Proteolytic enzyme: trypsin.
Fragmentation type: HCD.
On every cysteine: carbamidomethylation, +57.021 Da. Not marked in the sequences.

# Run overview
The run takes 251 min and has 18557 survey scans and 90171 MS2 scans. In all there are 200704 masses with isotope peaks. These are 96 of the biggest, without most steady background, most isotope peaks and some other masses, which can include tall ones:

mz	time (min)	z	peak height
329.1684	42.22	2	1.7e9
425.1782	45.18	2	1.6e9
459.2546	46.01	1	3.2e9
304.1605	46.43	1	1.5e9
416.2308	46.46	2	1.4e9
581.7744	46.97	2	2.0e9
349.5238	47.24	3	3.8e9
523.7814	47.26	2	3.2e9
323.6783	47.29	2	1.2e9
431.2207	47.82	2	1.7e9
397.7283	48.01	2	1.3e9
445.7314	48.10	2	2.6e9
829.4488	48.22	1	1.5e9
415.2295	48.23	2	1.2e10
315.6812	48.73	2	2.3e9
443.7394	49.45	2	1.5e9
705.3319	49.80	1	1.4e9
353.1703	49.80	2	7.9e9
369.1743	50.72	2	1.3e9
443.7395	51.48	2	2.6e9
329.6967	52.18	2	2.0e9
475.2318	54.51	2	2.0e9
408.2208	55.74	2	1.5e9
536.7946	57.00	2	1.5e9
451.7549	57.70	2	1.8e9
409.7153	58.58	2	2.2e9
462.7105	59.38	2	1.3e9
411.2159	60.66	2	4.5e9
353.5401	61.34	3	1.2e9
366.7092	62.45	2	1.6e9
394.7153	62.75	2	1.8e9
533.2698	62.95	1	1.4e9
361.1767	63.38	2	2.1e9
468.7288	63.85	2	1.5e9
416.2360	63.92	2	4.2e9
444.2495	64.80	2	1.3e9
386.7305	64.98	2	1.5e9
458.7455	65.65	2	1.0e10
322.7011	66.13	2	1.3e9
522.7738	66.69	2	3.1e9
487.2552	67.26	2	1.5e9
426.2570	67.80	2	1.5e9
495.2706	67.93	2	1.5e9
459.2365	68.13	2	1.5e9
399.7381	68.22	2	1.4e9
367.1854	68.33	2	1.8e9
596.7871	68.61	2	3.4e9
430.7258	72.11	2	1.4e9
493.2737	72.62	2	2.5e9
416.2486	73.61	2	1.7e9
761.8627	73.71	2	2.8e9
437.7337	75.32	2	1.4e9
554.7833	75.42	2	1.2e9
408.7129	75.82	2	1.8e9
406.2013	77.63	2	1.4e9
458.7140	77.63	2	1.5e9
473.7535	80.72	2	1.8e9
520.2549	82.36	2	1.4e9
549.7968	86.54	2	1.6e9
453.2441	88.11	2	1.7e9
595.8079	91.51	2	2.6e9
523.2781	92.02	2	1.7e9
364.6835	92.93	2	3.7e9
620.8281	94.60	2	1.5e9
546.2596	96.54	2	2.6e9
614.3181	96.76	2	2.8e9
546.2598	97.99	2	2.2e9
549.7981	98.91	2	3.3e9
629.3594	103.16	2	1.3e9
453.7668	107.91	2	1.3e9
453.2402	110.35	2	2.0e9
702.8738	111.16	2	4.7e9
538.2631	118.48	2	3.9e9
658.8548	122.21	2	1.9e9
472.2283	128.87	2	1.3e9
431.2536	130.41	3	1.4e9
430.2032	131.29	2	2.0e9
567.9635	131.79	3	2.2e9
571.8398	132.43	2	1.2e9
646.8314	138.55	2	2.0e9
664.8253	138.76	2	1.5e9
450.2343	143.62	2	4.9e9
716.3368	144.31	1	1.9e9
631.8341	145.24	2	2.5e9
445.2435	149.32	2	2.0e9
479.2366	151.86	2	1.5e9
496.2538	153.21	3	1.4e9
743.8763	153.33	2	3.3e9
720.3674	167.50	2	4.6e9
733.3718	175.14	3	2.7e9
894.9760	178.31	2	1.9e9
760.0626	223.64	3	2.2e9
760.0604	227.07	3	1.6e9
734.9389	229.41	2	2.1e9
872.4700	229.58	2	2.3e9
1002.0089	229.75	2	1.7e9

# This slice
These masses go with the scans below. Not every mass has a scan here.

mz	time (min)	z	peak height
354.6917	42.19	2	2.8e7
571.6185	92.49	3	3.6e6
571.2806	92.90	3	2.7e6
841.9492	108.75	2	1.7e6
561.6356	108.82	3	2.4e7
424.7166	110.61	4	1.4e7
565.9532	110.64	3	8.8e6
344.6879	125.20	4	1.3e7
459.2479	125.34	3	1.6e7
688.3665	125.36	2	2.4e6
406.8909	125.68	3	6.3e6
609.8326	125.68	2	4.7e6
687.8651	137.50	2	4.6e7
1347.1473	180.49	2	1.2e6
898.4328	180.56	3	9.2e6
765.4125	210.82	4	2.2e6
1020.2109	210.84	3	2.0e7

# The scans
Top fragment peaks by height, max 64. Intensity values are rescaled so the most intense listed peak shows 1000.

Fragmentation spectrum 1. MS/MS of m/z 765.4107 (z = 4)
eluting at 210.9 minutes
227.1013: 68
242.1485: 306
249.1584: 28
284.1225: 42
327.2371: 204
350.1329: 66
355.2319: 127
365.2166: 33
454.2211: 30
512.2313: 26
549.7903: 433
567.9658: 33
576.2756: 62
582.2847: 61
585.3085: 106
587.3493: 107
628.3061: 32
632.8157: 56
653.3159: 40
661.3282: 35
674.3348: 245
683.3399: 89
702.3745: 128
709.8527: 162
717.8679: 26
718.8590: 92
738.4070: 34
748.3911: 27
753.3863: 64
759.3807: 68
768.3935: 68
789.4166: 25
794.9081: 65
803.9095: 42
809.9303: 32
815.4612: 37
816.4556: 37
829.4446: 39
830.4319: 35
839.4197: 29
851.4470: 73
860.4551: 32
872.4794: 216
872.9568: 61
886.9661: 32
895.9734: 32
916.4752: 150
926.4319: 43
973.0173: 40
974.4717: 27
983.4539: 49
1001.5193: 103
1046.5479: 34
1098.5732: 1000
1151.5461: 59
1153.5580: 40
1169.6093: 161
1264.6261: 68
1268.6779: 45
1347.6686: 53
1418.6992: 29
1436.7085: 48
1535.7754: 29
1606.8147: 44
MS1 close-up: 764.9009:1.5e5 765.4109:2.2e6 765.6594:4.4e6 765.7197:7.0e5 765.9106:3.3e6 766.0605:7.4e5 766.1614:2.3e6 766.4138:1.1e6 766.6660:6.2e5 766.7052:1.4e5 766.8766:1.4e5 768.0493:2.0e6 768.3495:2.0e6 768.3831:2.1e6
Fragment annotation: 587.3493 y5, 702.3745 y6, 815.4612 y7, 872.4794 y8, 1001.5193 y9, 1098.5732 y10, 549.7903 y10 2+, 1169.6093 y11, 585.3085 y11 2+, 1268.6779 y12, 242.1485 b3, 355.2319 b4, 717.8679 b15 2+, 753.3863 b16 2+, 809.9303 b17 2+, 860.4551 b18 2+, 895.9734 b19 2+, 851.4470 b18-H2O 2+, 886.9661 b19-H2O 2+, 327.2371 a4, 227.1013 internal-PE, 284.1225 internal-PEG, 512.2313 internal-PEGID
Match: AIGLPLYAAEGHGSPAITAVAPEGIDAE(me)ALR(me), speculative; AIGLPLYAAEGHGSPAITAVAPEGID(me)AE(me)ALR, speculative
The peaks do not settle the modification site.

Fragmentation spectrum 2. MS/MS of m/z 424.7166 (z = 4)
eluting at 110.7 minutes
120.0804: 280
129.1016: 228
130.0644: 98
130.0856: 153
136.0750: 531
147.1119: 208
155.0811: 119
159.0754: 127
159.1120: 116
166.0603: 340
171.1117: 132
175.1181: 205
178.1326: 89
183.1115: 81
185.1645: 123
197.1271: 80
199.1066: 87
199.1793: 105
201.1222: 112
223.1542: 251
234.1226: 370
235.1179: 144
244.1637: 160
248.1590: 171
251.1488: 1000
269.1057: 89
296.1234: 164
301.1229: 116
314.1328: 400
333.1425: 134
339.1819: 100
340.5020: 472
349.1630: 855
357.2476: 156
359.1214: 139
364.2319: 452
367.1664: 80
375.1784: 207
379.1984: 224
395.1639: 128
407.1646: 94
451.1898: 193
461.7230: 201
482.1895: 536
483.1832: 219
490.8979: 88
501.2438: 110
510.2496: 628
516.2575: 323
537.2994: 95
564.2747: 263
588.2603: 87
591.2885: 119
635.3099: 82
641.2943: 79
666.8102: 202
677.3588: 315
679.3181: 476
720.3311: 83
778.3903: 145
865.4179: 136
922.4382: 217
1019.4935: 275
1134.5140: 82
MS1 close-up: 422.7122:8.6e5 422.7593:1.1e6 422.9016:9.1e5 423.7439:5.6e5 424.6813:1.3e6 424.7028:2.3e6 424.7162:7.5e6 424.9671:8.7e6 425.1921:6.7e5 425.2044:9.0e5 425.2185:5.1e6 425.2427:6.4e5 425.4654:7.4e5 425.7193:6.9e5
Fragment annotation: 147.1119 y1, 248.1590 y2, 379.1984 y3, 516.2575 y4, 679.3181 y5, 778.3903 y6, 865.4179 y7, 922.4382 y8, 461.7230 y8 2+, 1019.4935 y9, 510.2496 y9 2+, 340.5020 y9 3+, 1134.5140 y10, 666.8102 y12 2+, 364.2319 b3, 677.3588 b6, 339.1819 b6 2+, 129.1016 y1-H2O, 130.0856 y1-NH3, 501.2438 y9-H2O 2+, 199.1793 a2, 296.1234 internal-PTD-H2O, 314.1328 internal-PTD, 451.1898 internal-HPTD, 136.0750 imm. Y
Match: ILHPTDPGSVYHMTK, good

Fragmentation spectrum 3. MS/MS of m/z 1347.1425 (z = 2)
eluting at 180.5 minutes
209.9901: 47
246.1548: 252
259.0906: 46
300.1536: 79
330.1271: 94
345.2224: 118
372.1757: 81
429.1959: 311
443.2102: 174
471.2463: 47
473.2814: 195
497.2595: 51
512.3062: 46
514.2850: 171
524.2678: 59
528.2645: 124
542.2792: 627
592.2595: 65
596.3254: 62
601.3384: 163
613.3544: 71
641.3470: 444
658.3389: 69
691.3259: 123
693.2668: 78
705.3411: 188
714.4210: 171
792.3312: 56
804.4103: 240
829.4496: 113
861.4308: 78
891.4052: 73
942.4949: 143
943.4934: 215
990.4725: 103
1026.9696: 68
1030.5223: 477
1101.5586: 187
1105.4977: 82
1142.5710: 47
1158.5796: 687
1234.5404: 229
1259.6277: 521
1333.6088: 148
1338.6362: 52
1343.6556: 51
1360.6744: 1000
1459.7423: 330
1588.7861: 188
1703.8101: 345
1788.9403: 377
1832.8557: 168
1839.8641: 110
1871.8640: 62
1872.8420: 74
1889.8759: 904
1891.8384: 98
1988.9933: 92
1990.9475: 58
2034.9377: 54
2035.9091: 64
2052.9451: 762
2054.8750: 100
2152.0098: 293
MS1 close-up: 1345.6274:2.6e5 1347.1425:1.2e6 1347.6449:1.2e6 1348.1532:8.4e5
Fragment annotation: 246.1548 y2, 345.2224 y3, 473.2814 y4, 601.3384 y5, 714.4210 y6, 829.4496 y7, 943.4934 y8, 1030.5223 y9, 1101.5586 y10, 1158.5796 y11, 1259.6277 y12, 1360.6744 y13, 1459.7423 y14, 1588.7861 y15, 1703.8101 y16, 1832.8557 y17, 1889.8759 y18, 2052.9451 y19, 1026.9696 y19 2+, 2152.0098 y20, 300.1536 b3, 429.1959 b4, 542.2792 b5, 641.3470 b6, 804.4103 b7, 861.4308 b8, 990.4725 b9, 1105.4977 b10, 1234.5404 b11, 1333.6088 b12, 1343.6556 y13-NH3, 1871.8640 y18-H2O, 1872.8420 y18-NH3, 2034.9377 y19-H2O, 2035.9091 y19-NH3, 524.2678 b5-H2O, 514.2850 a5, 613.3544 a6, 1338.6362 p-NH3 2+, 259.0906 internal-EE, 330.1271 internal-AEE, 372.1757 internal-EEI, 443.2102 internal-AEEI
Match: VAEEIVYGEDEVTTGASNDLQQVAR, firm

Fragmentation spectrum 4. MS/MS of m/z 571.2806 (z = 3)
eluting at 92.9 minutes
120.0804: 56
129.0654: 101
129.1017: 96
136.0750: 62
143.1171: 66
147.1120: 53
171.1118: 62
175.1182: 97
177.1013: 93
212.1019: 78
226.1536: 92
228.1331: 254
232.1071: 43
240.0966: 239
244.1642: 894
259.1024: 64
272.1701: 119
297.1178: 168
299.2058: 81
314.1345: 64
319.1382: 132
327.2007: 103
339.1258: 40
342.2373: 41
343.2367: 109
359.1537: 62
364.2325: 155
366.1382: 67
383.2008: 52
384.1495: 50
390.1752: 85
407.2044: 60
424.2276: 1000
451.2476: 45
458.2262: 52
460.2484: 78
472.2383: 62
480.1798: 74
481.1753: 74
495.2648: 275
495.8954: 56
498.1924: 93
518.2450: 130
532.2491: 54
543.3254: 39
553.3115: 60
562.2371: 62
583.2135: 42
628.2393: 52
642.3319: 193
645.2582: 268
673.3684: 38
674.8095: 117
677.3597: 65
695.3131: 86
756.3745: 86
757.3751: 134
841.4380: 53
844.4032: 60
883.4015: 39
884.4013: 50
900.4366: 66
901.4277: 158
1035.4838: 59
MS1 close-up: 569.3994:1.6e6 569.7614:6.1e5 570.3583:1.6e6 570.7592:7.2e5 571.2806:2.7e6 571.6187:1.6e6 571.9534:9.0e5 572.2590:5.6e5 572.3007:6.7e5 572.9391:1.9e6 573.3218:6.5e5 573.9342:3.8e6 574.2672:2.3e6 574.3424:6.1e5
Compared with scan 2, the neutral mass is about 15.98 Da heavier. The peaks in common include that scan's b3, b6 and y1. Moved by the same mass, divided by the ion's charge: scan 2's y4 to 532.2491, y5 to 695.3131, y9 to 1035.4838, y9 2+ to 518.2450, y12 2+ to 674.8095.
Fragment annotation: 147.1120 y1, 532.2491 y4, 695.3131 y5, 1035.4838 y9, 518.2450 y9 2+, 674.8095 y12 2+, 495.8954 y13 3+, 364.2325 b3, 677.3597 b6, 129.1017 y1-H2O, 136.0750 imm. Y
Match: ILHPTDPGSVYHM(ox)TK, good

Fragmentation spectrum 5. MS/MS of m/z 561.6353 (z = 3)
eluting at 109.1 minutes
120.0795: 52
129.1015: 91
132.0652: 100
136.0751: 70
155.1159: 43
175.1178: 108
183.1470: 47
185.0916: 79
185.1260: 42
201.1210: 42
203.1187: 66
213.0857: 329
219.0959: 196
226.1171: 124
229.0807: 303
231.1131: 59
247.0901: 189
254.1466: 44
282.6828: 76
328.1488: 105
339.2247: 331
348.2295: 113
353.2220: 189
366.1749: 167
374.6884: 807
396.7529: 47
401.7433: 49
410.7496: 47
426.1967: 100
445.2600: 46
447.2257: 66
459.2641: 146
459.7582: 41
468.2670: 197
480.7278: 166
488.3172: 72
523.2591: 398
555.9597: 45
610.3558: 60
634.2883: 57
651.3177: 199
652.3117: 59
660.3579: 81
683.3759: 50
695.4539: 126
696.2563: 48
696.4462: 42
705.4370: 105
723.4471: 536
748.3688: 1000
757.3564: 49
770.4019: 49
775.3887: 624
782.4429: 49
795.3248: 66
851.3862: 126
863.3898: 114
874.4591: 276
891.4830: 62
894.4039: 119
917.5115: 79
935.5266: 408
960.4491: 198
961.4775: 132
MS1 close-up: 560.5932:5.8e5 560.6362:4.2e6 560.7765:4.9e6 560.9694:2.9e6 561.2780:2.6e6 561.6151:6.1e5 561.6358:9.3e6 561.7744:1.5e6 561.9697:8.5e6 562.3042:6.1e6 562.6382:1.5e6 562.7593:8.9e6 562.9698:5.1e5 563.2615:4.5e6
Fragment annotation: 175.1178 y1, 523.2591 y4, 651.3177 y5, 748.3688 y6, 374.6884 y6 2+, 863.3898 y7, 960.4491 y8, 480.7278 y8 2+, 723.4471 b6, 410.7496 b7 2+, 935.5266 b8, 468.2670 b8 2+, 634.2883 y5-NH3, 366.1749 y6-NH3 2+, 705.4370 b6-H2O, 353.2220 b6-H2O 2+, 917.5115 b8-H2O, 459.2641 b8-H2O 2+, 459.7582 b8-NH3 2+, 695.4539 a6, 555.9597 p-NH3 3+, 185.0916 internal-PD-CO, 213.0857 internal-PD, 226.1171 internal-PQ, 120.0795 imm. F
Match: EKRPVLPDPQFNSR, firm

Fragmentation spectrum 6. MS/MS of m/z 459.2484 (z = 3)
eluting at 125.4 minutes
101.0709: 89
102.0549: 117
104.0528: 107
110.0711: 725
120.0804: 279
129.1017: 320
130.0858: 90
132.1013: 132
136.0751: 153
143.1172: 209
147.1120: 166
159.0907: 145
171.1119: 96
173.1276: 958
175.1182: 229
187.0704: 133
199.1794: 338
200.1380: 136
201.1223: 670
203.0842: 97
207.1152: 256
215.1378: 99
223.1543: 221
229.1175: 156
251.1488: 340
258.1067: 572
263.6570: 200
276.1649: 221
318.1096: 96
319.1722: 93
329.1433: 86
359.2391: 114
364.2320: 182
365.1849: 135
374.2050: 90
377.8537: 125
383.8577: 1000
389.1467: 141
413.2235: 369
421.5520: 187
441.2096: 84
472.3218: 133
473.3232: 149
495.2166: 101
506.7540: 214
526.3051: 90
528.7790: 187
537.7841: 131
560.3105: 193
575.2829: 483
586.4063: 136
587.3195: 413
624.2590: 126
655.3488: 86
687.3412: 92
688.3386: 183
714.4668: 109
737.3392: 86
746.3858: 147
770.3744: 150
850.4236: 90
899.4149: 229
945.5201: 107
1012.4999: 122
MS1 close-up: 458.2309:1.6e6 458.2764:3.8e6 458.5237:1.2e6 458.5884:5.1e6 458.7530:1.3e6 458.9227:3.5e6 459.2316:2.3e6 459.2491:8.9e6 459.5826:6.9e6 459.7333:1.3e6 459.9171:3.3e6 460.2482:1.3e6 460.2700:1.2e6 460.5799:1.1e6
Fragment annotation: 175.1182 y1, 276.1649 y2, 413.2235 y3, 207.1152 y3 2+, 526.3051 y4, 263.6570 y4 2+, 655.3488 y5, 770.3744 y6, 899.4149 y7, 1012.4999 y8, 506.7540 y8 2+, 575.2829 y9 2+, 383.8577 y9 3+, 421.5520 y10 3+, 364.2320 b3, 850.4236 b7, 319.1722 y5-H2O 2+, 441.2096 y7-H2O 2+, 199.1794 a2, 495.2166 internal-HLED, 102.0549 imm. E, 110.0711 imm. H
Match: LLHLEDELHTR, firm

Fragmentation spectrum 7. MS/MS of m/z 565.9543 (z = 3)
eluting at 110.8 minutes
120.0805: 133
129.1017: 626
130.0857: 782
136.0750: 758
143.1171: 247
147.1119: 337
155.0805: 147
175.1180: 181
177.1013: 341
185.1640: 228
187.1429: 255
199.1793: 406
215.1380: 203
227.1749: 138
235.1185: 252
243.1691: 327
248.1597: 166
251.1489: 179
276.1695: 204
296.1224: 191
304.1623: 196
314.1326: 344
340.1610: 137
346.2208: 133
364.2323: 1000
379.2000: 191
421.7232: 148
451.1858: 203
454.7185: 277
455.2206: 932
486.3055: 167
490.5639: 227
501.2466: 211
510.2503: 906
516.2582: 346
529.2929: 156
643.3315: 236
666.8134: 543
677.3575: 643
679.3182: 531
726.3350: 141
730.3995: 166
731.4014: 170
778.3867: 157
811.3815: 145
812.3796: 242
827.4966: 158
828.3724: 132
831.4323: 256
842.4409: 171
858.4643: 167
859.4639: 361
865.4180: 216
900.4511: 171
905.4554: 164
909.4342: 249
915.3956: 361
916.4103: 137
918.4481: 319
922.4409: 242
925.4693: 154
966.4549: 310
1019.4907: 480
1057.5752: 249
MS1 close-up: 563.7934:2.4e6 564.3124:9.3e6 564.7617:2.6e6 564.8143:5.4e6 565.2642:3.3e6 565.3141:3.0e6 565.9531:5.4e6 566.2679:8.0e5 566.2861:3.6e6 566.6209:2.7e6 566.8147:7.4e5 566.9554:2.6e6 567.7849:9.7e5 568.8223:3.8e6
The same neutral mass as scan 2, in a different charge state and at about the same time. The peaks in common include that scan's y4, y5, y6, y7, y8, y9, y9 2+ and y12 2+.
Fragment annotation: 147.1119 y1, 248.1597 y2, 379.2000 y3, 516.2582 y4, 679.3182 y5, 340.1610 y5 2+, 778.3867 y6, 865.4180 y7, 922.4409 y8, 1019.4907 y9, 510.2503 y9 2+, 666.8134 y12 2+, 490.5639 y13 3+, 227.1749 b2, 364.2323 b3, 677.3575 b6, 831.4323 b8, 129.1017 y1-H2O, 130.0857 y1-NH3, 501.2466 y9-H2O 2+, 726.3350 y13-H2O 2+, 346.2208 b3-H2O, 900.4511 b9-H2O, 199.1793 a2, 155.0805 internal-PG, 235.1185 internal-HP, 251.1489 internal-LH, 296.1224 internal-PTD-H2O, 314.1326 internal-PTD, 136.0750 imm. Y
Match: ILHPTDPGSVYHMTK, firm

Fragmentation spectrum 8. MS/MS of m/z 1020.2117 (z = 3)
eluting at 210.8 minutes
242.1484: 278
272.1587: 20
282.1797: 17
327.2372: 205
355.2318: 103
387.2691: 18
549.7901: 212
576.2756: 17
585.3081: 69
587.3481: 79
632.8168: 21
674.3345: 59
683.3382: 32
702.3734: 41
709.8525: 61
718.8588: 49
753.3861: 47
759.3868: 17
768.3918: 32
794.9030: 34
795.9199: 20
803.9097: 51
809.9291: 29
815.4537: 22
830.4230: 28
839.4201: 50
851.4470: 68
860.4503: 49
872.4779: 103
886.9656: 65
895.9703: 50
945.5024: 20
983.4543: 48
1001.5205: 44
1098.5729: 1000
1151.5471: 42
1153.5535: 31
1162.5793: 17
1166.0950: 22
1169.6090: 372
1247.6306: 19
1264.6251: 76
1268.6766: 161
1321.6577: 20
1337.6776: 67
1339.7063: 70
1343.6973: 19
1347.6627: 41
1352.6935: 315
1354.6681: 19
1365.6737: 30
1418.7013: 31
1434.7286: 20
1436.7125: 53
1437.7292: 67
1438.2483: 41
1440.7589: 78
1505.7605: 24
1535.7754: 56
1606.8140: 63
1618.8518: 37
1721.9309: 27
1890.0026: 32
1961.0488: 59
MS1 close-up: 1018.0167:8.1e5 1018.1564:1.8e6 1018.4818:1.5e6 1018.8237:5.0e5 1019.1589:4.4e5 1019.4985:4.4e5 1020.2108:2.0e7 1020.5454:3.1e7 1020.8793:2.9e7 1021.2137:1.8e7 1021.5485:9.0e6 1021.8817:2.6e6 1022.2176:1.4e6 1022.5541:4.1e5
Fragment annotation: 587.3481 y5, 702.3734 y6, 815.4537 y7, 872.4779 y8, 1001.5205 y9, 1098.5729 y10, 549.7901 y10 2+, 1169.6090 y11, 585.3081 y11 2+, 1268.6766 y12, 1339.7063 y13, 1440.7589 y14, 1721.9309 y17, 1166.0950 y24 2+, 1247.6306 y25 2+, 1352.6935 y27 2+, 242.1484 b3, 355.2318 b4, 1337.6776 b14, 1434.7286 b15, 1505.7605 b16, 753.3861 b16 2+, 1618.8518 b17, 809.9291 b17 2+, 860.4503 b18 2+, 895.9703 b19 2+, 1890.0026 b20, 945.5024 b20 2+, 1961.0488 b21, 851.4470 b18-H2O 2+, 886.9656 b19-H2O 2+, 327.2372 a4, 272.1587 internal-TAV, 282.1797 internal-PAI
Match: AIGLPLYAAEGHGSPAITAVAPEGIDAE(me)ALR(me), tentative; AIGLPLYAAEGHGSPAITAVAPEGID(me)AE(me)ALR, speculative
The peaks do not settle the modification site.

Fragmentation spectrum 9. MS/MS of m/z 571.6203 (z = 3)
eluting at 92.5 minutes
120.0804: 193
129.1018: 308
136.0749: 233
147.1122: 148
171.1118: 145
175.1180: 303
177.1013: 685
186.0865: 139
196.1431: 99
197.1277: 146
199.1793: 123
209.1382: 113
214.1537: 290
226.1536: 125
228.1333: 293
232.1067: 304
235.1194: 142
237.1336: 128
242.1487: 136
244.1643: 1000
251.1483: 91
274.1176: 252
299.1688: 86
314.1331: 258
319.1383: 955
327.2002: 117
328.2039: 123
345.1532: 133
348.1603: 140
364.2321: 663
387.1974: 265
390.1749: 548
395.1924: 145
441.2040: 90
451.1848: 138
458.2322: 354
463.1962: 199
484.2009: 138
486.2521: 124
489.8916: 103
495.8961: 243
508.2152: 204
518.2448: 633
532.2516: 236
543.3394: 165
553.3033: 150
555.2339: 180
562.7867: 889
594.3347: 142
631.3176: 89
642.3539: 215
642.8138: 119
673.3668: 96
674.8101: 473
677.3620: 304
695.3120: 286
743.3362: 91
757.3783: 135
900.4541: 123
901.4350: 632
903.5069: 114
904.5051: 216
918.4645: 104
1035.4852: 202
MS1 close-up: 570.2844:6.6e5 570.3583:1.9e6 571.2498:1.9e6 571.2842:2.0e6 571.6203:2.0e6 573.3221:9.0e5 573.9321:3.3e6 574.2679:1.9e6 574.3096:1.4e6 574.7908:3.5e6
Fragment annotation: 147.1122 y1, 395.1924 y3, 532.2516 y4, 695.3120 y5, 348.1603 y5 2+, 441.2040 y7 2+, 1035.4852 y9, 518.2448 y9 2+, 674.8101 y12 2+, 743.3362 y13 2+, 495.8961 y13 3+, 364.2321 b3, 677.3620 b6, 918.4645 b9, 129.1018 y1-H2O, 631.3176 y5-CH4SO, 642.8138 y12-CH4SO 2+, 900.4541 b9-H2O, 199.1793 a2, 314.1331 internal-PTD, 555.2339 internal-PTDPGS, 136.0749 imm. Y
Match: ILHPTDPGSVYHM(ox)TK with an M+1 precursor, firm

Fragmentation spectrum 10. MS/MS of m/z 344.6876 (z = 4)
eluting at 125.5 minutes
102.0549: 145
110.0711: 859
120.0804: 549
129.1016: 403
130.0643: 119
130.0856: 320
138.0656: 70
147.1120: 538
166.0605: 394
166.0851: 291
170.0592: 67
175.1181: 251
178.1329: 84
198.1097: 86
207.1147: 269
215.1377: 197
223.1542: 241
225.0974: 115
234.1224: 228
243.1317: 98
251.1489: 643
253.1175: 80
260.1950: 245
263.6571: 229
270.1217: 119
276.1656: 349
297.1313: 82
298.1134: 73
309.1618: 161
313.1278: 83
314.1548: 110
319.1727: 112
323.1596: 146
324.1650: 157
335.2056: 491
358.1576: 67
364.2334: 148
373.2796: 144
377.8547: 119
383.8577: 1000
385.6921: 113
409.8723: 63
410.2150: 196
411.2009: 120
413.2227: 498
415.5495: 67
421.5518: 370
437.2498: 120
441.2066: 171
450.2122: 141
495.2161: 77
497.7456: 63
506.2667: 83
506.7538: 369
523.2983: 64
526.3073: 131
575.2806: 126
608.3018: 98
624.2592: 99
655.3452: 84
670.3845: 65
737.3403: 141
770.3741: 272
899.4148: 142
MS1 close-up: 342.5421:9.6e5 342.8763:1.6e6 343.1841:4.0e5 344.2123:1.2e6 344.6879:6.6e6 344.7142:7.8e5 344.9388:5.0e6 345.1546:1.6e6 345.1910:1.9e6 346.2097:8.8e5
Same neutral mass as scan 6, in a different charge state and at about the same time. Recurring here: scan 6's y4 2+, y5, y6, y7, y8 2+, y9 2+, y9 3+ and y10 3+.
Fragment annotation: 175.1181 y1, 276.1656 y2, 413.2227 y3, 207.1147 y3 2+, 526.3073 y4, 263.6571 y4 2+, 655.3452 y5, 770.3741 y6, 385.6921 y6 2+, 899.4148 y7, 450.2122 y7 2+, 506.7538 y8 2+, 575.2806 y9 2+, 383.8577 y9 3+, 421.5518 y10 3+, 364.2334 b3, 198.1097 y3-H2O 2+, 319.1727 y5-H2O 2+, 441.2066 y7-H2O 2+, 497.7456 y8-H2O 2+, 215.1377 internal-LE-CO, 223.1542 internal-LH-CO, 243.1317 internal-LE, 251.1489 internal-LH, 358.1576 internal-LED, 495.2161 internal-HLED, 102.0549 imm. E, 110.0711 imm. H
Match: LLHLEDELHTR, firm

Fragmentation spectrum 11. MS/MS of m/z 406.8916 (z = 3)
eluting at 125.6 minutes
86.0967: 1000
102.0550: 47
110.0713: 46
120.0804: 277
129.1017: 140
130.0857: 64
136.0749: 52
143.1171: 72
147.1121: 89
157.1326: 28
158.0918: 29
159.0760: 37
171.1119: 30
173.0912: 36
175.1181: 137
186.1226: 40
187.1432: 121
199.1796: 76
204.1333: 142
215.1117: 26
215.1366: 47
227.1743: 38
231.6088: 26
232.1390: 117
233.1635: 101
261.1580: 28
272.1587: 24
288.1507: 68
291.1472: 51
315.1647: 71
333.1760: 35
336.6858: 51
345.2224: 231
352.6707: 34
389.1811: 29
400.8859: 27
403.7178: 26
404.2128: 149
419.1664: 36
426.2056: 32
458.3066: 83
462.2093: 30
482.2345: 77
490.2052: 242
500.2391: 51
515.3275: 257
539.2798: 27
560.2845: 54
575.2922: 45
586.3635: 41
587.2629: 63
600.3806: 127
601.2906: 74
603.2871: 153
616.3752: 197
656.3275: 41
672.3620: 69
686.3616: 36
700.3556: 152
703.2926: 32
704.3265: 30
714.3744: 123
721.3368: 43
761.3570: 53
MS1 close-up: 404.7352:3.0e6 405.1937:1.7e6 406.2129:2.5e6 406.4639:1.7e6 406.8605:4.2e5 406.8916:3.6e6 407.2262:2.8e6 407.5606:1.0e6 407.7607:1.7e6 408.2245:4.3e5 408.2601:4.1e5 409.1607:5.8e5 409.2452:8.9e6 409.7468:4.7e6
Fragment annotation: 175.1181 y1, 232.1390 y2, 345.2224 y3, 458.3066 y4, 515.3275 y5, 616.3752 y6, 419.1664 b3, 490.2052 b4, 603.2871 b5, 352.6707 b6 2+, 761.3570 b7, 158.0918 y1-NH3, 215.1117 y2-NH3, 426.2056 b4-CH4SO, 462.2093 a4, 575.2922 a5, 400.8859 p-H2O 3+, 143.1171 internal-GL-CO, 159.0760 internal-TG, 171.1119 internal-GL, 187.1432 internal-IT-CO, 199.1796 internal-LI-CO, 215.1366 internal-IT, 227.1743 internal-LI, 272.1587 internal-ITG, 86.0967 imm. L/I
Match: M(ox)RDAITGLIGR, firm

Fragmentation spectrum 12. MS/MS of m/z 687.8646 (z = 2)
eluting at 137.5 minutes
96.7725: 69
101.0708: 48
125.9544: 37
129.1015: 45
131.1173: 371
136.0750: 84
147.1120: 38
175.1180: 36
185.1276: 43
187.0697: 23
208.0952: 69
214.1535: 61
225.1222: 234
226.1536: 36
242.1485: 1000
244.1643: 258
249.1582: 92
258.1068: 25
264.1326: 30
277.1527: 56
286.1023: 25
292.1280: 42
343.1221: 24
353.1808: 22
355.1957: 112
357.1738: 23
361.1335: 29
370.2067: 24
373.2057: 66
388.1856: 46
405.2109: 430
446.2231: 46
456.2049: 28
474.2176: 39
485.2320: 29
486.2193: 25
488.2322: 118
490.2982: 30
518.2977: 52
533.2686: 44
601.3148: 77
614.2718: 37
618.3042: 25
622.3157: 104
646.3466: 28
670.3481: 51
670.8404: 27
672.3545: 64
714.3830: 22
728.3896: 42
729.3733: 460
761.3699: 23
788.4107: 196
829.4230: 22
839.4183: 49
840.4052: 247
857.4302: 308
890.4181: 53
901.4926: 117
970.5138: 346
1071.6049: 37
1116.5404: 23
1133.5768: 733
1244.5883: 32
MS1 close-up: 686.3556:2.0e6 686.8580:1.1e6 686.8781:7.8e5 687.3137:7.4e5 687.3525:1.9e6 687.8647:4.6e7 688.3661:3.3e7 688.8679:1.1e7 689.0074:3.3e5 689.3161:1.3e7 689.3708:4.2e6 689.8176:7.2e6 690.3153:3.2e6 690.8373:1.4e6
Fragment annotation: 147.1120 y1, 244.1643 y2, 373.2057 y3, 488.2322 y4, 601.3148 y5, 672.3545 y6, 729.3733 y7, 857.4302 y8, 970.5138 y9, 1133.5768 y10, 242.1485 b2, 405.2109 b3, 518.2977 b4, 646.3466 b5, 129.1015 y1-H2O, 226.1536 y2-H2O, 355.1957 y3-H2O, 839.4183 y8-H2O, 840.4052 y8-NH3, 1116.5404 y10-NH3, 622.3157 y11-H2O 2+, 225.1222 b2-NH3, 388.1856 b3-NH3, 214.1535 a2, 490.2982 a4, 185.1276 internal-AI, 249.1582 internal-YL-CO, 264.1326 internal-QY-CO, 277.1527 internal-YL, 292.1280 internal-QY, 357.1738 internal-GAID, 370.2067 internal-LQGA, 533.2686 internal-QYLQ, 101.0708 imm. Q, 136.0750 imm. Y
Match: LQYLQGAIDEPK, firm

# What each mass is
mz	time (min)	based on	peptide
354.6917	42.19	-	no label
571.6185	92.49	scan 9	ILHPTDPGSVYHM(ox)TK with an M+1 precursor
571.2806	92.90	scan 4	ILHPTDPGSVYHM(ox)TK
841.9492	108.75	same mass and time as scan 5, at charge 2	EKRPVLPDPQFNSR
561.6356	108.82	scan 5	EKRPVLPDPQFNSR
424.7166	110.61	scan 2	ILHPTDPGSVYHMTK
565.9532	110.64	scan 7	ILHPTDPGSVYHMTK
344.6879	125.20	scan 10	LLHLEDELHTR
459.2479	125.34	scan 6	LLHLEDELHTR
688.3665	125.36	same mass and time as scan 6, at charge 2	LLHLEDELHTR
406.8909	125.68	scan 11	M(ox)RDAITGLIGR
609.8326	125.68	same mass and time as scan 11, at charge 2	M(ox)RDAITGLIGR
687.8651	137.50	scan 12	LQYLQGAIDEPK
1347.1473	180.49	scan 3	VAEEIVYGEDEVTTGASNDLQQVAR
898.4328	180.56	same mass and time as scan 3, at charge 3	VAEEIVYGEDEVTTGASNDLQQVAR
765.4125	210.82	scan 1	AIGLPLYAAEGHGSPAITAVAPEGIDAE(me)ALR(me) (only a guess)
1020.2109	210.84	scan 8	AIGLPLYAAEGHGSPAITAVAPEGIDAE(me)ALR(me) (only a guess)